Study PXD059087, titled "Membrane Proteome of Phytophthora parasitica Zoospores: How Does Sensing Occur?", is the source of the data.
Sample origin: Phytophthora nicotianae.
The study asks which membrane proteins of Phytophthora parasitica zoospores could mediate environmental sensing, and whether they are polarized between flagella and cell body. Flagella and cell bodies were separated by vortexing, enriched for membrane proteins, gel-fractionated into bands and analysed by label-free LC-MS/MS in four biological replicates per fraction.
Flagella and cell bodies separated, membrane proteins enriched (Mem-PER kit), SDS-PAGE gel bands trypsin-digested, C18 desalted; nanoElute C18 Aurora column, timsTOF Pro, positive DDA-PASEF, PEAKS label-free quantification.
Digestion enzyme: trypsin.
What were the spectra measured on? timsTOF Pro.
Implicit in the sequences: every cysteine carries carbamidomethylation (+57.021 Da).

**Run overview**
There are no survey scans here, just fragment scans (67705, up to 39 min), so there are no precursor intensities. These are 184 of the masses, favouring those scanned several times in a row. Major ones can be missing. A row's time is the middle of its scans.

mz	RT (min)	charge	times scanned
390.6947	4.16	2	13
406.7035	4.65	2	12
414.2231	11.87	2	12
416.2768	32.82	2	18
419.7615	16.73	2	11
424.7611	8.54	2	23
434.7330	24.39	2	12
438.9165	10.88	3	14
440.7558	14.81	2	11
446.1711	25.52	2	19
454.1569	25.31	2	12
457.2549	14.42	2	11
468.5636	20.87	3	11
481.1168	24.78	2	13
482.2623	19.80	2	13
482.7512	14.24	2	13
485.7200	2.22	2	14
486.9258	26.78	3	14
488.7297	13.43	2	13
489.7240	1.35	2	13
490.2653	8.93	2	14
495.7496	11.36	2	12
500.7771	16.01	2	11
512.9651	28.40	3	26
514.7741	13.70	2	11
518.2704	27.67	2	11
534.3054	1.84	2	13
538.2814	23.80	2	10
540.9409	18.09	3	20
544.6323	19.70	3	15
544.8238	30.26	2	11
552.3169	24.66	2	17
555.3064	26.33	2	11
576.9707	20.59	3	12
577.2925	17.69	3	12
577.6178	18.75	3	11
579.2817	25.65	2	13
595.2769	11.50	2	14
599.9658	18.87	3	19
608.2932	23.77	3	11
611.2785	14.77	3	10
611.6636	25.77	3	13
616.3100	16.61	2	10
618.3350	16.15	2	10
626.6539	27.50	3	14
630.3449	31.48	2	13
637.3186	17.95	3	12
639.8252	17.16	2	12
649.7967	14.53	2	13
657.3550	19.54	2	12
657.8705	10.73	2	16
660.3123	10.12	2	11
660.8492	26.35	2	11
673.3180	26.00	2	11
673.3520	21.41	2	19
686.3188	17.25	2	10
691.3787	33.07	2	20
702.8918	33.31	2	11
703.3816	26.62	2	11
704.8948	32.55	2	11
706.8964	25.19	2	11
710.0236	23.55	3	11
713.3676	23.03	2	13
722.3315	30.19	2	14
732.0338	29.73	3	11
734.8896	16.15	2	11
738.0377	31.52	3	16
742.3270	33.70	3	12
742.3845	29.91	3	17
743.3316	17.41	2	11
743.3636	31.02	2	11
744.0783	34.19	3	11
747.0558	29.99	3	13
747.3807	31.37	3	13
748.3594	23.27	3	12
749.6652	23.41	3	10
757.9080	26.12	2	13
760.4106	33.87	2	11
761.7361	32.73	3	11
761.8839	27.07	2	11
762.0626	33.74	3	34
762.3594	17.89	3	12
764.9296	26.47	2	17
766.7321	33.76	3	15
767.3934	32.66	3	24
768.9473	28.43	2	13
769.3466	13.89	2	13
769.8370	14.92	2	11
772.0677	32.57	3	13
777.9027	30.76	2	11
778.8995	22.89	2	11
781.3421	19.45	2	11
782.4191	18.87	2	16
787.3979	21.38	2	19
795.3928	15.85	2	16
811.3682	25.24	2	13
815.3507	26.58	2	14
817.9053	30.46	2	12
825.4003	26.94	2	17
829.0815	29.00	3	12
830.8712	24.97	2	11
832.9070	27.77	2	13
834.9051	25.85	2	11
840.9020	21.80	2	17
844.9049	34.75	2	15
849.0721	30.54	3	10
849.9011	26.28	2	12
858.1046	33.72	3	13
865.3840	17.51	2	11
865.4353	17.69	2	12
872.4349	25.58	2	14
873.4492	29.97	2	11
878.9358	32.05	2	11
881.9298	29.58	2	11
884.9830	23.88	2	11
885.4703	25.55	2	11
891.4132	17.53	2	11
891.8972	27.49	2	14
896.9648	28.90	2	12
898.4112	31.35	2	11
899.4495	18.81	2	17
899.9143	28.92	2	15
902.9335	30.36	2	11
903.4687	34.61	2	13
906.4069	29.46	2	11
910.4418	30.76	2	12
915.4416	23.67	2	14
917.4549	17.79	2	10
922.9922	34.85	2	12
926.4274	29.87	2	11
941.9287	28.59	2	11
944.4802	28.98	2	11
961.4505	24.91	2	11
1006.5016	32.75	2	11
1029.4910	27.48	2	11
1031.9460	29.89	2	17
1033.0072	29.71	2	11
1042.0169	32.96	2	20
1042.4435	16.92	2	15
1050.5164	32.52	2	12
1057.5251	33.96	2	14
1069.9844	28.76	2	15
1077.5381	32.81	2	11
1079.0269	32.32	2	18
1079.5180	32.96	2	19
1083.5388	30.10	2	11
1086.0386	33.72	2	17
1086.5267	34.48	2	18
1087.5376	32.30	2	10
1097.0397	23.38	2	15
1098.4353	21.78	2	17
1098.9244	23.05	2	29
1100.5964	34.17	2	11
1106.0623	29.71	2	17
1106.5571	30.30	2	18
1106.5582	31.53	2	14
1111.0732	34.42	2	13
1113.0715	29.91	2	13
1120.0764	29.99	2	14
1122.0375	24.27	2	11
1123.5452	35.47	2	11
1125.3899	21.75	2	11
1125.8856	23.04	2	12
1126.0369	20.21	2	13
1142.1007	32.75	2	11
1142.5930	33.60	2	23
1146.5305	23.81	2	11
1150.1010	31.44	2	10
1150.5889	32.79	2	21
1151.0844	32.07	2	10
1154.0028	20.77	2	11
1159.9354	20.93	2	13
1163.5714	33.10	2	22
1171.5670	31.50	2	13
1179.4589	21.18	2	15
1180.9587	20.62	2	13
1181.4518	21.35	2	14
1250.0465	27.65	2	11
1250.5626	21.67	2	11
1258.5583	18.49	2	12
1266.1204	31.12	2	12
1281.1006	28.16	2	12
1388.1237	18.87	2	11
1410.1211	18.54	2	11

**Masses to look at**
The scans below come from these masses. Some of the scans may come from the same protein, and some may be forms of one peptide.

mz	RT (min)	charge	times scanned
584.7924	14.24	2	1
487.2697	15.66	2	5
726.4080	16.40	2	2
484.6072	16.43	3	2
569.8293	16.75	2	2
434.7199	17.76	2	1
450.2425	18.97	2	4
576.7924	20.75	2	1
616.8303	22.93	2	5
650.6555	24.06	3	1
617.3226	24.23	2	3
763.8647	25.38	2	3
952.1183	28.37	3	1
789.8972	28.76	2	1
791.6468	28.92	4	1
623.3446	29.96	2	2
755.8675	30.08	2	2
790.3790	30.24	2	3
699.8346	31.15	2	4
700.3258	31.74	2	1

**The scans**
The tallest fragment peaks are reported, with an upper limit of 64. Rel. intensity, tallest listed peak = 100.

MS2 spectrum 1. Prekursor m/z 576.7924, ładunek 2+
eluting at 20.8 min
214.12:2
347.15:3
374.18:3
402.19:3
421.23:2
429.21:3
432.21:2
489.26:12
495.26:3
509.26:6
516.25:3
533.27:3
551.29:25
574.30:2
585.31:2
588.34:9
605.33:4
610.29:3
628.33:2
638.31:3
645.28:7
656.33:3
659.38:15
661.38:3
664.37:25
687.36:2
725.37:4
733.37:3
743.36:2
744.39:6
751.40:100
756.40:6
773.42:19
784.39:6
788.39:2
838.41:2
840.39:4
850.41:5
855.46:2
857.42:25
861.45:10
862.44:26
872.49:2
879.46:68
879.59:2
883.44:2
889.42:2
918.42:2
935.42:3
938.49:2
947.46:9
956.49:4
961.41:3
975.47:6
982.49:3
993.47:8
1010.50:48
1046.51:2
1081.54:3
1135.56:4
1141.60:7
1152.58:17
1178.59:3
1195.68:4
Sequences that fit:
1) AAMQSLGFEAK (high, 99%)
From: Calcium-dependent protein 4 (AM587_10007576, W2J830)
Assigned peaks: 751.40 y7; 879.46 y8; 1010.50 y9; 862.44 y8-NH3; 551.29 y5; 664.37 y6; 1152.58 p; 861.45 y8-H2O; 993.47 y9-NH3; 1081.54 y10; 533.27 y5-H2O; 788.39 b8-H2O
Probably mixed in: KPAPDFSNVNAVVNEK, 3+, precursor 576.97. Ions: 588.34 y5; 659.38 y6; 773.42 y7; 857.42 b8; 872.49 y8; 956.49 b9

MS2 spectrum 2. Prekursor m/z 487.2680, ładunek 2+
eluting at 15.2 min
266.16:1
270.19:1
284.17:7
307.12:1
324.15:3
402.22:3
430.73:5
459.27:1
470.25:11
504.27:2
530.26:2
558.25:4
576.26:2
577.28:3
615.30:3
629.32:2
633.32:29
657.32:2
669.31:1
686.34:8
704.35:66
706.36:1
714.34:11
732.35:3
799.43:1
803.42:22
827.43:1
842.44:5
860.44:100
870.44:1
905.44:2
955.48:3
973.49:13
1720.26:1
Sequences that fit:
1) IGVAYWHK (high, 99%)
From: Adenylosuccinate synthetase (L915_01390, W2HMI9)
Assigned peaks: 860.44 y7; 704.35 y5; 633.32 y4; 803.42 y6; 470.25 y3; 284.17 y2; 430.73 y7²⁺; 558.25 AYWH internal; 402.22 y6²⁺; 324.15 WH internal; 266.16 y2-H2O; 799.43 a7; 827.43 b7; 270.19 b3

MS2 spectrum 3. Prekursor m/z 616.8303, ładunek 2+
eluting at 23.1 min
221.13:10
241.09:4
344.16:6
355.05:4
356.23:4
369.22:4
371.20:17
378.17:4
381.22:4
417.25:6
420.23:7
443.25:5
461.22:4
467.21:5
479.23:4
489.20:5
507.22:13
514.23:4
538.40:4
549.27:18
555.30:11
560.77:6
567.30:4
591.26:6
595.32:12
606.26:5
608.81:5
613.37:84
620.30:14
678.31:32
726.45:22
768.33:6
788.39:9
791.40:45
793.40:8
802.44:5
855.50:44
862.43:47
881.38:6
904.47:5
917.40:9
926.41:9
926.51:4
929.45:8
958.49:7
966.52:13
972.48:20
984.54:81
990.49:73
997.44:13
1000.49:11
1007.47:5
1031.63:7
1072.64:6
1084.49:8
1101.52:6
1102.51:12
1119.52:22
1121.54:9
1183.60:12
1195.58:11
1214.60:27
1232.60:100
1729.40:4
Sequences that fit:
1) TFEELPVAAQK (high, 99%)
From: Adenylosuccinate synthetase (L915_01390, W2HMI9)
Assigned peaks: 613.37 y6; 984.54 y9; 855.50 y8; 726.45 y7; 620.30 b5; 966.52 y9-H2O; 507.22 b4; 221.13 a2; 958.49 b9; 417.25 y4; 489.20 b4-H2O; 378.17 b3

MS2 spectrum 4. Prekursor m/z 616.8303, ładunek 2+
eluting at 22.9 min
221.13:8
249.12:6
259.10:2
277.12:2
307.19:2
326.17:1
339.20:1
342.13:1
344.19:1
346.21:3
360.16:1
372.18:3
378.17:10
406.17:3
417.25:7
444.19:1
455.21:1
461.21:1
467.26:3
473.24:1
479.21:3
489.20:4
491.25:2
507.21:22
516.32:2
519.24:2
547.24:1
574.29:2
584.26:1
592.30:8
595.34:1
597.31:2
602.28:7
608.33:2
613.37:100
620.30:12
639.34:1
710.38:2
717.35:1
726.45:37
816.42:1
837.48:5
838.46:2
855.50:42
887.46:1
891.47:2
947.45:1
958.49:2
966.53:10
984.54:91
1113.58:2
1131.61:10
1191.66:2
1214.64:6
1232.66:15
The same precursor as scan 3 and at about the same time. The peaks in common include scan 3's b4, b5, b9, y4, y6, y7, y8 and y9.
Sequences that fit:
1) TFEELPVAAQK (high, 99%)
From: Adenylosuccinate synthetase (L915_01390, W2HMI9)
Assigned peaks: 613.37 y6; 984.54 y9; 855.50 y8; 726.45 y7; 507.21 b4; 1232.66 p; 620.30 b5; 1131.61 y10; 966.53 y9-H2O; 378.17 b3; 221.13 a2; 592.30 a5; 417.25 y4; 602.28 b5-H2O; 249.12 b2; 837.48 y8-H2O; 489.20 b4-H2O; 346.21 y3; 479.21 a4; 467.26 PVAAQ internal; 372.18 EEL internal; 406.17 FEE internal; 277.12 FE internal; 958.49 b9; 259.10 EE internal; 516.32 y5; 519.24 FEEL internal; 307.19 y6²⁺; 717.35 b6; 887.46 b8; 816.42 b7; 339.20 PVAA internal; 360.16 b3-H2O

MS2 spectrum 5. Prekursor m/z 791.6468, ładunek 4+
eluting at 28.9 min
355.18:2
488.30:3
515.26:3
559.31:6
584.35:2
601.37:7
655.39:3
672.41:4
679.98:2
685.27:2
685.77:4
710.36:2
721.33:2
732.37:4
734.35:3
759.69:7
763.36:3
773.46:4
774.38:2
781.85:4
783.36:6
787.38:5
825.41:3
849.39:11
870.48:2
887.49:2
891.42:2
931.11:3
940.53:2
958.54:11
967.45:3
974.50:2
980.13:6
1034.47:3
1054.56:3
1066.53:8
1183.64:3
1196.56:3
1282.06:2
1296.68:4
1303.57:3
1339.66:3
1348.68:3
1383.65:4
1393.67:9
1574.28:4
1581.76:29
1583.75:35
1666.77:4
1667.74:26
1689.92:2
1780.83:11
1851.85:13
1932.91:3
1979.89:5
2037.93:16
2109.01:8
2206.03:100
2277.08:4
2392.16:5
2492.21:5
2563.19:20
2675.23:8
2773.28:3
Sequences that fit:
1) ILFNLATNAPAGEALSTNEDEKKEESDTR (fairly high, 90%)
From: Uncharacterized protein (L915_01706, W2HJC7)
Assigned peaks: 2206.03 y20; 1667.74 y14; 2563.19 y24; 2037.93 y18; 1851.85 y16; 958.54 b9; 1780.83 y15; 601.37 b5; 759.69 y21³⁺; 787.38 p-NH3⁴⁺; 2277.08 y21; 672.41 b6; 773.46 b7; 781.85 y13-H2O²⁺; 655.39 b6-NH3; 2773.28 y26-NH3; 1183.64 b12; 870.48 b8-NH3; 584.35 b5-NH3; 974.50 y8-H2O; 887.49 b8; 940.53 b9-H2O; 679.98 y18³⁺

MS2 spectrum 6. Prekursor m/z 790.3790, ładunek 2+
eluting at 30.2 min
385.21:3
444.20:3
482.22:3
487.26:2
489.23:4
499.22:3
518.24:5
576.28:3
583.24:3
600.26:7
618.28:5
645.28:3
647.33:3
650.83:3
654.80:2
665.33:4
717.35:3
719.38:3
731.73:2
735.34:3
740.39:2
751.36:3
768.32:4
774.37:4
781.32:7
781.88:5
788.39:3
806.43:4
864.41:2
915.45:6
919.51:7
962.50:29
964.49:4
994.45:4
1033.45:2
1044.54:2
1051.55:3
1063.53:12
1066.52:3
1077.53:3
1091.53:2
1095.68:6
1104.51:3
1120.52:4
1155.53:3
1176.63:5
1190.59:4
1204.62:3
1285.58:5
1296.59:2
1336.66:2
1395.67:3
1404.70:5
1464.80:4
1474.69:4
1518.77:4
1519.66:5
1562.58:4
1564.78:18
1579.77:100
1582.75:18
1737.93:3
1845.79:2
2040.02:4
Sequences that fit:
1) SSNN(deam)ITPTVFEDVR (low, 40%)
2) SSN(deam)NITPTVFEDVR (very low, 20%)
The fragments leave the site open.
From: Uncharacterized protein (L915_01706, W2HJC7), if the peptide is right
Assigned peaks (best match): 1579.77 p; 962.50 y8; 1063.53 y9; 600.26 b6-H2O; 915.45 b9; 1176.63 y10; 781.88 p-NH3²⁺; 618.28 b6; 665.33 y5; 499.22 b5-H2O; 647.33 y5-H2O

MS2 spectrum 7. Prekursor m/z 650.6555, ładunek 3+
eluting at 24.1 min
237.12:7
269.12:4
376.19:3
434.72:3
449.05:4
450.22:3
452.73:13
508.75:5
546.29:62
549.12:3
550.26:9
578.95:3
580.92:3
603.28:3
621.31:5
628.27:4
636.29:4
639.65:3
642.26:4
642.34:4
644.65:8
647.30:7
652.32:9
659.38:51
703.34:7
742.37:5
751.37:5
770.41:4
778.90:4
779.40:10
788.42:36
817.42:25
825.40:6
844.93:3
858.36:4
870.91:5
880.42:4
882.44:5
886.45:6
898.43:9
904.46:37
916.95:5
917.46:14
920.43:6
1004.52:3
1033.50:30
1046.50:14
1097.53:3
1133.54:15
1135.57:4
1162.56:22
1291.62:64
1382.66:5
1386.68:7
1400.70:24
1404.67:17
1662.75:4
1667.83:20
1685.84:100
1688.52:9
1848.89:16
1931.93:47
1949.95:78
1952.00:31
Sequences that fit:
1) TYERPGLSEEEIEEIR (high, 99%)
From: Calcium-dependent protein 4 (AM587_10007576, W2J830)
Assigned peaks: 1685.84 y14; 1949.95 p; 546.29 y4; 659.38 y5; 904.46 b8; 788.42 y6; 1033.50 b9; 817.42 b7; 1400.70 y12; 1162.56 b10; 1667.83 y14-H2O; 1404.67 b12; 1848.89 y15; 1133.54 y9; 917.46 y7; 1046.50 y8; 452.73 b8²⁺; 550.26 b4; 652.32 y11²⁺; 644.65 p-H2O³⁺; 1386.68 b12-H2O; 237.12 a2; 886.45 b8-H2O; 1382.66 y12-H2O; 770.41 y6-H2O; 778.90 y13²⁺; 1662.75 b14; 642.34 y5-NH3

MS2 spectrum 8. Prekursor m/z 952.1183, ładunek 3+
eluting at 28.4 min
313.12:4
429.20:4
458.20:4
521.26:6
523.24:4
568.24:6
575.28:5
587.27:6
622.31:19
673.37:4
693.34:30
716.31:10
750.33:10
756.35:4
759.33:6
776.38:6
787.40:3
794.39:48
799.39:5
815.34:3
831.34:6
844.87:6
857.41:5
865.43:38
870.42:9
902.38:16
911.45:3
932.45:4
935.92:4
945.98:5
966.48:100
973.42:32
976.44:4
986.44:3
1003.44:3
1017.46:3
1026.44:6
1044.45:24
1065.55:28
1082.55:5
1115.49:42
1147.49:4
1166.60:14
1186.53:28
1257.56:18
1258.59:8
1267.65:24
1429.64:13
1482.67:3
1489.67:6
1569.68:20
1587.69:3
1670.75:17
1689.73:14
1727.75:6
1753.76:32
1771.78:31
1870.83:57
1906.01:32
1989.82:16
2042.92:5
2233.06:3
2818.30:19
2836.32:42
Sequences that fit:
1) LEGESAEDAAAAAADGSATTVTATATDASTK (high, 99%)
From: Uncharacterized protein (AM587_10012665, W2NZQ0)
Assigned peaks: 966.48 y10; 1870.83 b21-H2O; 794.39 y8; 1115.49 b12; 865.43 y9; 973.42 b10; 1771.78 b20-H2O; 693.34 y7; 1065.55 y11; 1186.53 b13; 1044.45 b11; 1267.65 y13; 1569.68 b18-H2O; 622.31 y6; 1257.56 b14; 902.38 b9; 1166.60 y12; 716.31 b7; 870.42 y19²⁺; 776.38 y8-H2O; 587.27 b6; 1026.44 b11-H2O; 521.26 y5; 831.34 b8; 2042.92 b23-H2O; 575.28 y12-NH3²⁺; 799.39 y17²⁺; 429.20 b4; 932.45 y21-H2O²⁺; 1587.69 b18

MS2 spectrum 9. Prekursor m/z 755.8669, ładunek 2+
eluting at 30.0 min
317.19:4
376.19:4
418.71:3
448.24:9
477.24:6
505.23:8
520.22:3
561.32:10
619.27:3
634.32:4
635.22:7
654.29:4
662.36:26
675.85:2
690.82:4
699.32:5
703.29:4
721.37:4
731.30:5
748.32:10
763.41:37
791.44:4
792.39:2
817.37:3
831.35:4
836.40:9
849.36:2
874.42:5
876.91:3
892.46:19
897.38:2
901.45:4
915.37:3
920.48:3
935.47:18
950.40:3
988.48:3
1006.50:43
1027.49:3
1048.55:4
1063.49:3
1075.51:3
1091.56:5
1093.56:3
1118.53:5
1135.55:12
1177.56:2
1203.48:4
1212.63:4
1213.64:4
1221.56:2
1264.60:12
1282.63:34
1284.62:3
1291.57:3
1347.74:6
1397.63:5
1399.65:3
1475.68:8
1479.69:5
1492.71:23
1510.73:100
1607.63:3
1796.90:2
Sequences that fit:
1) IDFENETTLMAAR (high, 99%)
From: Uncharacterized protein (AM587_10012665, W2NZQ0)
Assigned peaks: 1006.50 y9; 763.41 y7; 1282.63 y11; 662.36 y6; 892.46 y8; 1264.60 y11-H2O; 1135.55 y10; 561.32 y5; 748.32 b6; 448.24 y4; 505.23 b4; 1118.53 y10-NH3; 1397.63 y12; 699.32 y12²⁺; 317.19 y3; 376.19 b3; 690.82 y12-NH3²⁺; 831.35 b7-H2O; 988.48 y9-H2O; 950.40 b8; 619.27 b5; 1063.49 b9; 849.36 b7

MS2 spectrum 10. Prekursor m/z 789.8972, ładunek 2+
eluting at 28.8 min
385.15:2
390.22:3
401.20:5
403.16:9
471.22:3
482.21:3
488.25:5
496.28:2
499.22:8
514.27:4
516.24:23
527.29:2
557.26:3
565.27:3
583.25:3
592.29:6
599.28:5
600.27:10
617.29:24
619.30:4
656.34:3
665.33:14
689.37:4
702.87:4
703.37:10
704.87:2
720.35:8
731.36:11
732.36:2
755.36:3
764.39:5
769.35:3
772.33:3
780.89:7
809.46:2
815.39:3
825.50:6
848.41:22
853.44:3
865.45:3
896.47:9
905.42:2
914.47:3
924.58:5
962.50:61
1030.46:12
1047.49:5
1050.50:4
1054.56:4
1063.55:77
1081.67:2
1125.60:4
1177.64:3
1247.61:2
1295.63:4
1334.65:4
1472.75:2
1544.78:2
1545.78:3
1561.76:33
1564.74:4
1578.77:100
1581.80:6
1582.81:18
Sequences that fit:
1) SSNNITPTVFEDVR (fairly high, 90%)
From: Uncharacterized protein (L915_01706, W2HJC7)
Assigned peaks: 1063.55 y9; 962.50 y8; 617.29 b6; 516.24 b5; 848.41 y7-NH3; 665.33 y5; 600.27 b6-NH3; 403.16 b4; 499.22 b5-NH3; 780.89 p-H2O²⁺; 599.28 b6-H2O; 764.39 y6; 488.25 a5; 815.39 b8; 914.47 b9; 865.45 y7; 385.15 b4-H2O

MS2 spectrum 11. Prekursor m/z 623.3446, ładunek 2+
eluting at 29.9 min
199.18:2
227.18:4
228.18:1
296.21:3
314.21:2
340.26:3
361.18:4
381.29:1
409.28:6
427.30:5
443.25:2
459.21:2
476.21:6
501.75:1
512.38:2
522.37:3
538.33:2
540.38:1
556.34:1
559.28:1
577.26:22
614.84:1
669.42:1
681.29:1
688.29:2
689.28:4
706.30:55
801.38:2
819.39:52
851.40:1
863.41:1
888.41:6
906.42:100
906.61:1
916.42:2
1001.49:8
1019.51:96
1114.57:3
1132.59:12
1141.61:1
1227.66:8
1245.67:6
Sequences that fit:
1) LLLSLETDADR (high, 99%)
From: Uncharacterized protein (L915_01706, W2HJC7)
Assigned peaks: 906.42 y8; 1019.51 y9; 706.30 y6; 819.39 y7; 577.26 y5; 1132.59 y10; 1001.49 y9-H2O; 476.21 y4; 1245.67 p; 409.28 b4-H2O; 888.41 y8-H2O; 427.30 b4; 689.28 y6-NH3; 361.18 y3; 1114.57 y10-H2O; 522.37 b5-H2O; 340.26 b3; 314.21 LLS internal; 512.38 a5; 459.21 LETD internal; 801.38 y7-H2O; 199.18 a2; 688.29 y6-H2O; 540.38 b5; 669.42 b6

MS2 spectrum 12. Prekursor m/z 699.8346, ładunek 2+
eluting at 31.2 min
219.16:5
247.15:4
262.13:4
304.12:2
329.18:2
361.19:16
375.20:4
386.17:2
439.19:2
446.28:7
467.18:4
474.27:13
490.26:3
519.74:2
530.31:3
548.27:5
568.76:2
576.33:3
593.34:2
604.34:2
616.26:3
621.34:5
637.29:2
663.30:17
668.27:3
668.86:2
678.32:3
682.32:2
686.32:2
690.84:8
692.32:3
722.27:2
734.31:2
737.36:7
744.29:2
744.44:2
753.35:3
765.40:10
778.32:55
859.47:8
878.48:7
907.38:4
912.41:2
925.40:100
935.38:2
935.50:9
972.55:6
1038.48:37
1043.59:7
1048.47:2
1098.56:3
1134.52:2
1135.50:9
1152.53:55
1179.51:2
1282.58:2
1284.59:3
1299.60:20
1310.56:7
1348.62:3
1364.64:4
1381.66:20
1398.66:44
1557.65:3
Sequences that fit:
1) VFNLFDDDQTGK (high, 99%)
From: Calcium-dependent protein 4 (AM587_10007576, W2J830)
Assigned peaks: 925.40 y8; 778.32 y7; 1152.53 y10; 1398.66 p; 1038.48 y9; 1299.60 y11; 663.30 y6; 361.19 b3; 474.27 b4; 1135.50 y10-NH3; 446.28 a4; 621.34 b5; 548.27 y5; 907.38 y8-H2O; 375.20 FNL internal; 247.15 b2; 519.74 y9²⁺; 1134.52 y10-H2O; 1282.58 y11-NH3

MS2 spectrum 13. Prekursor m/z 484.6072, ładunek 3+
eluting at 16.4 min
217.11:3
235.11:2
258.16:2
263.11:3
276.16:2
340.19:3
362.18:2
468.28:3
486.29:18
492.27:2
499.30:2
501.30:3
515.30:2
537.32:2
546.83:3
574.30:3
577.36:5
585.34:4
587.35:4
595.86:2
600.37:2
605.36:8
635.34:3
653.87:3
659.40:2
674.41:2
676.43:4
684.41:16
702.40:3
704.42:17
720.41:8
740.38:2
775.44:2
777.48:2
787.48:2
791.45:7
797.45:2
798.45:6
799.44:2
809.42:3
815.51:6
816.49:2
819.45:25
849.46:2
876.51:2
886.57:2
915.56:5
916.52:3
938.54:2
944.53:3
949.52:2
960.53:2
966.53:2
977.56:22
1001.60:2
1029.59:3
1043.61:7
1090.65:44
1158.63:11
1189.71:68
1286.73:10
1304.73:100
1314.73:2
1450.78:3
Sequences that fit:
1) FDVITRPHPLEK (high, 99%)
From: Adenylosuccinate synthetase (L915_01390, W2HMI9)
Assigned peaks: 1304.73 y11; 1189.71 y10; 1090.65 y9; 977.56 y8; 486.29 y4; 1158.63 b10-H2O; 1286.73 y11-H2O; 720.41 y6; 263.11 b2; 702.40 y6-H2O; 340.19 PLE internal; 468.28 y4-H2O; 574.30 PHPLE internal; 966.53 b8; 276.16 y2; 492.27 TRPH internal; 537.32 y9-NH3²⁺; 876.51 y7; 960.53 y8-NH3; 235.11 a2

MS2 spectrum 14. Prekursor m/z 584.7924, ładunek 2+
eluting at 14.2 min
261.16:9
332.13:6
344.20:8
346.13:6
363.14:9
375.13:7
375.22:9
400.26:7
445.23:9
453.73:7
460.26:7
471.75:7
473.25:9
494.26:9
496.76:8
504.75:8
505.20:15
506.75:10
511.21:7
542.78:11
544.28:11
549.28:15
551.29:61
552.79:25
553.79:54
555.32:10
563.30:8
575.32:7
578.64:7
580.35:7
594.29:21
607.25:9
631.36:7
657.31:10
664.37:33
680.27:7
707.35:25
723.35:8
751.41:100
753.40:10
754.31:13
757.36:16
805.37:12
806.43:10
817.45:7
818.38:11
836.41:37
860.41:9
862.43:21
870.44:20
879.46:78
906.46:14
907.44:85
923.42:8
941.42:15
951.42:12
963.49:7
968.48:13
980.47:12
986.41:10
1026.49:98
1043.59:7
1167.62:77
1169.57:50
Against scan 1, this peptide measures about 16.00 Da heavier. The peaks in common include scan 1's y5, y6, y7 and y8. Shifted by that mass: scan 1's y9 to 1026.49.
Sequences that fit:
1) AAM(ox)QSLGFEAK (high, 99%)
From: Calcium-dependent protein 4 (AM587_10007576, W2J830)
Assigned peaks: 751.41 y7; 1026.49 y9; 879.46 y8; 551.29 y5; 664.37 y6; 862.43 y8-NH3; 549.28 y10²⁺; 505.20 b5; 951.42 b9; 657.31 b7-H2O; 494.26 y4; 504.75 y9-H2O²⁺

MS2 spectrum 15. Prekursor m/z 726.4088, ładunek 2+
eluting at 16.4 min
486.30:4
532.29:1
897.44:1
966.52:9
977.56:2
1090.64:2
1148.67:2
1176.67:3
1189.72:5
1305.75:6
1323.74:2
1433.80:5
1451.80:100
The same neutral mass as scan 13, in a different charge state and at about the same time. Shared peaks include that scan's b8, y4, y8, y9 and y10.
Sequences that fit:
1) FDVITRPHPLEK (high, 99%)
From: Adenylosuccinate synthetase (L915_01390, W2HMI9)
Assigned peaks: 1451.80 p; 966.52 b8; 1189.72 y10; 486.30 y4; 1176.67 b10; 1148.67 a10; 1090.64 y9; 977.56 y8; 532.29 b9²⁺

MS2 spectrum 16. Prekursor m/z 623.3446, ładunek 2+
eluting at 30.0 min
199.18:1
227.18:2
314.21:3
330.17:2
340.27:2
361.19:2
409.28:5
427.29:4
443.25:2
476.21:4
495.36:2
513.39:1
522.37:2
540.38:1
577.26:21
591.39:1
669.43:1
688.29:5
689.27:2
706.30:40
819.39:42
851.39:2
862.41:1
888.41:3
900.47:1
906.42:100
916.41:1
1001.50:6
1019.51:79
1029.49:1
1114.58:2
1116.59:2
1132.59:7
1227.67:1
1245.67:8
The same precursor as scan 11 and at about the same time. The peaks in common include scan 11's y3, y4, y5, y6, y7, y8, y9 and y10.
Sequences that fit:
1) LLLSLETDADR (high, 99%)
From: Uncharacterized protein (L915_01706, W2HJC7)
Assigned peaks: 906.42 y8; 1019.51 y9; 819.39 y7; 706.30 y6; 577.26 y5; 1245.67 p; 1132.59 y10; 1001.50 y9-H2O; 688.29 y6-H2O; 409.28 b4-H2O; 427.29 b4; 476.21 y4; 888.41 y8-H2O; 227.18 b2; 1114.58 y10-H2O; 340.27 b3; 361.19 y3; 443.25 LSLE internal; 689.27 y6-NH3; 522.37 b5-H2O; 199.18 a2; 669.43 b6; 540.38 b5

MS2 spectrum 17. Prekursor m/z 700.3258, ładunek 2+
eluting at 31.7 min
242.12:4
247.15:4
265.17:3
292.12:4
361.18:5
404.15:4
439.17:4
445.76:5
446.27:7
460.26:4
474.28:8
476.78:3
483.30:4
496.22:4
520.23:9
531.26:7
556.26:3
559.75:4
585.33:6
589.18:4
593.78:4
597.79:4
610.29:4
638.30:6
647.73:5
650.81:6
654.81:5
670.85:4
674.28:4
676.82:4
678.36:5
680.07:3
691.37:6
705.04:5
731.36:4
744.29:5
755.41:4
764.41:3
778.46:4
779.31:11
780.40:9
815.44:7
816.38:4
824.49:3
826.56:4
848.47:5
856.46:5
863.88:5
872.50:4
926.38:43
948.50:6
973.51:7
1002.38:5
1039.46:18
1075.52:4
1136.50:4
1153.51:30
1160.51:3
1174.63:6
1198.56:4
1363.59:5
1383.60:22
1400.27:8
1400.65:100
Compared with scan 12, this peptide measures about 0.98 Da heavier. Shared peaks include that scan's b3 and b4. Shifted by that mass, divided by the ion's charge: scan 12's y7 to 779.31, y8 to 926.38, y9 to 1039.46, y9²⁺ to 520.23, y10 to 1153.51.
Sequences that fit:
1) VFNLFDDDQ(deam)TGK (low, 55%)
From: Calcium-dependent protein 4 (AM587_10007576, W2J830), if the peptide is right
Assigned peaks: 926.38 y8; 1153.51 y10; 1039.46 y9; 779.31 y7; 520.23 y9²⁺; 474.28 b4; 446.27 a4; 361.18 b3; 1136.50 y10-NH3

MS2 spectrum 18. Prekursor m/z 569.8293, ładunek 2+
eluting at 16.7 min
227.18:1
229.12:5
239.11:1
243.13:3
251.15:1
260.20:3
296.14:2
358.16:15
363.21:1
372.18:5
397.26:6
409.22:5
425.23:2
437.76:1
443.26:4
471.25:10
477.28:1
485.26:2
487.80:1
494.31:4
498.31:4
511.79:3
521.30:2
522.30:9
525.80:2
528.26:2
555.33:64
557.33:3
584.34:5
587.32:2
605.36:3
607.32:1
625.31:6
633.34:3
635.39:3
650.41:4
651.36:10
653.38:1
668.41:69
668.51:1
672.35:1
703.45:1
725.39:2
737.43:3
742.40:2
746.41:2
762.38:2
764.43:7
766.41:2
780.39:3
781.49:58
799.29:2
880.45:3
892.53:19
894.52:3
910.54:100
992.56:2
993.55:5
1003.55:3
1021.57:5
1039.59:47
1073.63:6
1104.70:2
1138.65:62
Sequences that fit:
1) VEELLGTHIK (high, 99%)
From: Adenylosuccinate synthetase (L915_01390, W2HMI9)
Assigned peaks: 910.54 y8; 668.41 y6; 555.33 y5; 1138.65 p; 781.49 y7; 1039.59 y9; 892.53 y8-H2O; 358.16 b3; 471.25 b4; 397.26 y3; 409.22 LGTH internal; 372.18 EEL internal; 1021.57 y9-H2O; 584.34 b5; 229.12 b2; 650.41 y6-H2O; 498.31 y4; 260.20 y2; 243.13 EL internal; 992.56 b9; 742.40 b7; 227.18 LL internal; 251.15 HI internal

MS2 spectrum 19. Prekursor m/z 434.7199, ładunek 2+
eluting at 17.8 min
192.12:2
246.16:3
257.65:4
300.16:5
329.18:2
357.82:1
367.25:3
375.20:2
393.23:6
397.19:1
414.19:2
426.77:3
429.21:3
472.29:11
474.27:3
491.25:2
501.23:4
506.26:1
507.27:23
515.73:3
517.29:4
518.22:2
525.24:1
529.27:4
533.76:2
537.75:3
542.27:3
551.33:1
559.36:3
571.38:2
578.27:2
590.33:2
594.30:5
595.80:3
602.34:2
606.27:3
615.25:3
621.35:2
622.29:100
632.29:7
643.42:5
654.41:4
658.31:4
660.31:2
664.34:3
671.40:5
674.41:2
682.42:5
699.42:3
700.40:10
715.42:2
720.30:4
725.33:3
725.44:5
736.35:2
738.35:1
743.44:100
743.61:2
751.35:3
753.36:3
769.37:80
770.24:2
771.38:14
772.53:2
Sequences that fit:
1) VFDNFAR (fairly high, 95%)
From: E3 ubiquitin-protein ligase HERC4 (AM587_10014817, A0A0W8B5T3)
Assigned peaks: 622.29 y5; 769.37 y6; 507.27 y4; 393.23 y3; 246.16 y2; 751.35 y6-H2O

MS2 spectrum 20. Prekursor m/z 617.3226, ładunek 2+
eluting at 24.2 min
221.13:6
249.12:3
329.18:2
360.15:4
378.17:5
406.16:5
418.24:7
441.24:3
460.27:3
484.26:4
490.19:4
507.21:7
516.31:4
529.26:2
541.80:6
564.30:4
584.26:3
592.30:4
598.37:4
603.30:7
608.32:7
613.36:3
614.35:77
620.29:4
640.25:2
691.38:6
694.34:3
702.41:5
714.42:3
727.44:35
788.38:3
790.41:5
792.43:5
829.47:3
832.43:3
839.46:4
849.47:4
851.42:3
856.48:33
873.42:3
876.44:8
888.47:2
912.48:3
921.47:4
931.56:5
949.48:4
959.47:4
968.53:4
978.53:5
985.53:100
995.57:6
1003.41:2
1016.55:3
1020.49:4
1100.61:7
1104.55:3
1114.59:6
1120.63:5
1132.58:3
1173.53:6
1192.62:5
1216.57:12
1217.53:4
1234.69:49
Against scan 3, the neutral mass is about 0.98 Da heavier. Shared peaks include that scan's b3, b4 and b5. Shifted by that mass: that scan's y4 to 418.24, y6 to 614.35, y7 to 727.44, y8 to 856.48, y9 to 985.53.
Sequences that fit:
1) TFEELPVAAQ(deam)K (fairly high, 90%)
From: Adenylosuccinate synthetase (L915_01390, W2HMI9)
Assigned peaks: 985.53 y9; 614.35 y6; 727.44 y7; 856.48 y8; 418.24 y4; 507.21 b4; 608.32 p-H2O²⁺; 221.13 a2; 1114.59 y10-H2O; 378.17 b3; 406.16 FEE internal; 839.46 y8-NH3; 620.29 b5; 360.15 b3-H2O; 592.30 a5; 484.26 y9-H2O²⁺; 1132.58 y10; 249.12 b2; 329.18 y3-H2O

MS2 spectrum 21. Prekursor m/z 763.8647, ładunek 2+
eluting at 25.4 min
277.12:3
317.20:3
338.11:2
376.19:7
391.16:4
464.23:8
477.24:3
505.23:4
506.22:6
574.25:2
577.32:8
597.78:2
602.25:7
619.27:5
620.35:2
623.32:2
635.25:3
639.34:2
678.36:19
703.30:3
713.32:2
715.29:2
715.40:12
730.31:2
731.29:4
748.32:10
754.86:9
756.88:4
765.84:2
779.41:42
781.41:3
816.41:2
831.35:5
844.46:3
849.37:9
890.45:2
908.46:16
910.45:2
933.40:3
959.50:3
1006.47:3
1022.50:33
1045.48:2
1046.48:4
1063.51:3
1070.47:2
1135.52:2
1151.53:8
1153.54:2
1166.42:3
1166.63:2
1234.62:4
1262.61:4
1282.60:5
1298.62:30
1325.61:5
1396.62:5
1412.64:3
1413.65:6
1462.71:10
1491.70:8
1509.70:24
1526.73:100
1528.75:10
Compared with scan 9, the neutral mass is about 16.00 Da heavier. Shared peaks include that scan's b3, b4, b5, b6, b7, b9 and y3. Moved by the same mass: that scan's y4 to 464.23, y5 to 577.32, y6 to 678.36, y7 to 779.41, y8 to 908.46.
Sequences that fit:
1) IDFENETTLM(ox)AAR (high, 99%)
From: Uncharacterized protein (AM587_10012665, W2NZQ0)
Assigned peaks: 1526.73 p; 779.41 y7; 1022.50 y9; 1298.62 y11; 678.36 y6; 908.46 y8; 748.32 b6; 754.86 p-H2O²⁺; 849.37 b7; 577.32 y5; 1151.53 y10; 464.23 y4; 376.19 b3; 602.25 b5-NH3; 1413.65 y12; 1396.62 y12-NH3; 619.27 b5; 831.35 b7-H2O; 731.29 b6-NH3; 1046.48 b9-NH3; 505.23 b4; 391.16 FEN internal; 317.20 y3; 844.46 y8-CH4SO; 1063.51 b9; 933.40 b8-NH3; 477.24 a4; 730.31 b6-H2O; 890.45 y8-H2O; 1045.48 b9-H2O

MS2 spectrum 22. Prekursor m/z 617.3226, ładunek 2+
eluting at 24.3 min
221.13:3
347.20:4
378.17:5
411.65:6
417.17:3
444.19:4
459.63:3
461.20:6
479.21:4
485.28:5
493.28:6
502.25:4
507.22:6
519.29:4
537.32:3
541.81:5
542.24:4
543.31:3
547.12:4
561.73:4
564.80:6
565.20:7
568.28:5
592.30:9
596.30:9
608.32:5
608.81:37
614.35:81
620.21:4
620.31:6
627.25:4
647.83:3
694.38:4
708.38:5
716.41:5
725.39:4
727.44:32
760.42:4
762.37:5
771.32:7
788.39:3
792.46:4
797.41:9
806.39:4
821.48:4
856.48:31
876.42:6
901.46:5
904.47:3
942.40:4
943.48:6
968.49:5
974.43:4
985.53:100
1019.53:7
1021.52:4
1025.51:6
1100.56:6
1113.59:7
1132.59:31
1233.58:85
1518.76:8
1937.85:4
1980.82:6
The same precursor as scan 20 and at about the same time. Recurring here: scan 20's b3, b4, y6, y7, y8, y9 and y10.
Sequences that fit:
1) TFEELPVAAQ(deam)K (fairly high, 95%)
From: Adenylosuccinate synthetase (L915_01390, W2HMI9)
Assigned peaks: 985.53 y9; 614.35 y6; 608.81 p-NH3²⁺; 727.44 y7; 1132.59 y10; 856.48 y8; 507.22 b4; 378.17 b3; 608.32 p-H2O²⁺; 968.49 y9-NH3; 221.13 a2

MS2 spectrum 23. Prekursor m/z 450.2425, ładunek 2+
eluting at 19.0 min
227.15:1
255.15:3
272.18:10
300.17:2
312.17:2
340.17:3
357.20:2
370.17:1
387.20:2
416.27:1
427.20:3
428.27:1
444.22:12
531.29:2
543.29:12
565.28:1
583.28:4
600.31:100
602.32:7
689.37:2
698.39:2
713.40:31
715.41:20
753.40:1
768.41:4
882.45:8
Sequences that fit:
1) WIGVGPDR (high, 99%)
From: Adenylosuccinate synthetase (L915_01390, W2HMI9)
Assigned peaks: 600.31 y6; 713.40 y7; 444.22 y4; 543.29 y5; 272.18 a2; 583.28 y6-NH3; 427.20 y4-NH3; 357.20 b3; 300.17 b2; 387.20 y3; 370.17 y3-NH3

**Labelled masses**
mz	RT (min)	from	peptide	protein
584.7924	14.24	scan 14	AAM(ox)QSLGFEAK	Calcium-dependent protein 4 (W2J830)
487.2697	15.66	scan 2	IGVAYWHK	Adenylosuccinate synthetase (W2HMI9)
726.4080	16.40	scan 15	FDVITRPHPLEK	Adenylosuccinate synthetase (W2HMI9)
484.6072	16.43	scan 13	FDVITRPHPLEK	Adenylosuccinate synthetase (W2HMI9)
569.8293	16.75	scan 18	VEELLGTHIK	Adenylosuccinate synthetase (W2HMI9)
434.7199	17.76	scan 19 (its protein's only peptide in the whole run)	VFDNFAR	E3 ubiquitin-protein ligase HERC4 (A0A0W8B5T3) (rests on one peptide)
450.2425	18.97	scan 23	WIGVGPDR	Adenylosuccinate synthetase (W2HMI9)
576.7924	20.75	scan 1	AAMQSLGFEAK	Calcium-dependent protein 4 (W2J830)
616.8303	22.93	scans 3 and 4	TFEELPVAAQK	Adenylosuccinate synthetase (W2HMI9)
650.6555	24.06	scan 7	TYERPGLSEEEIEEIR	Calcium-dependent protein 4 (W2J830)
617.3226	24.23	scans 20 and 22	TFEELPVAAQ(deam)K	Adenylosuccinate synthetase (W2HMI9)
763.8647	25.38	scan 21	IDFENETTLM(ox)AAR	Uncharacterized protein (W2NZQ0)
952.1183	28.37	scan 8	LEGESAEDAAAAAADGSATTVTATATDASTK	Uncharacterized protein (W2NZQ0)
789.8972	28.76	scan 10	SSNNITPTVFEDVR	Uncharacterized protein (W2HJC7)
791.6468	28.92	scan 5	ILFNLATNAPAGEALSTNEDEKKEESDTR	Uncharacterized protein (W2HJC7)
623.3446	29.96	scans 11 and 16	LLLSLETDADR	Uncharacterized protein (W2HJC7)
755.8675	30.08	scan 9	IDFENETTLMAAR	Uncharacterized protein (W2NZQ0)
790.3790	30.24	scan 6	SSNN(deam)ITPTVFEDVR (only a guess)	Uncharacterized protein (W2HJC7), if the peptide is right
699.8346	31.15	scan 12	VFNLFDDDQTGK	Calcium-dependent protein 4 (W2J830)
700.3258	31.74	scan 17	VFNLFDDDQ(deam)TGK (uncertain)	Calcium-dependent protein 4 (W2J830), if the peptide is right

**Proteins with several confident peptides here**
- Scans 1, 7, 12 and 14: 3 peptides of Calcium-dependent protein 4 (AM587_10007576, W2J830). These scans cover residues 13-28, 49-59 and 103-114 of its 166 residues. Scan 17 may belong here too.
- Scans 2, 3, 4, 13, 15, 18, 20, 22 and 23: 5 peptides of Adenylosuccinate synthetase (L915_01390, W2HMI9). These scans cover residues 461-468, 504-514 and 519-548 of its 554 residues.
- Scans 5, 10, 11 and 16: 3 peptides of Uncharacterized protein (L915_01706, W2HJC7). These scans cover residues 114-127, 169-179 and 204-232 of its 334 residues. Scan 6 may belong here too.
- Scans 8, 9 and 21: 2 peptides of Uncharacterized protein (AM587_10012665, W2NZQ0). These scans cover residues 23-35 and 157-187 of its 352 residues.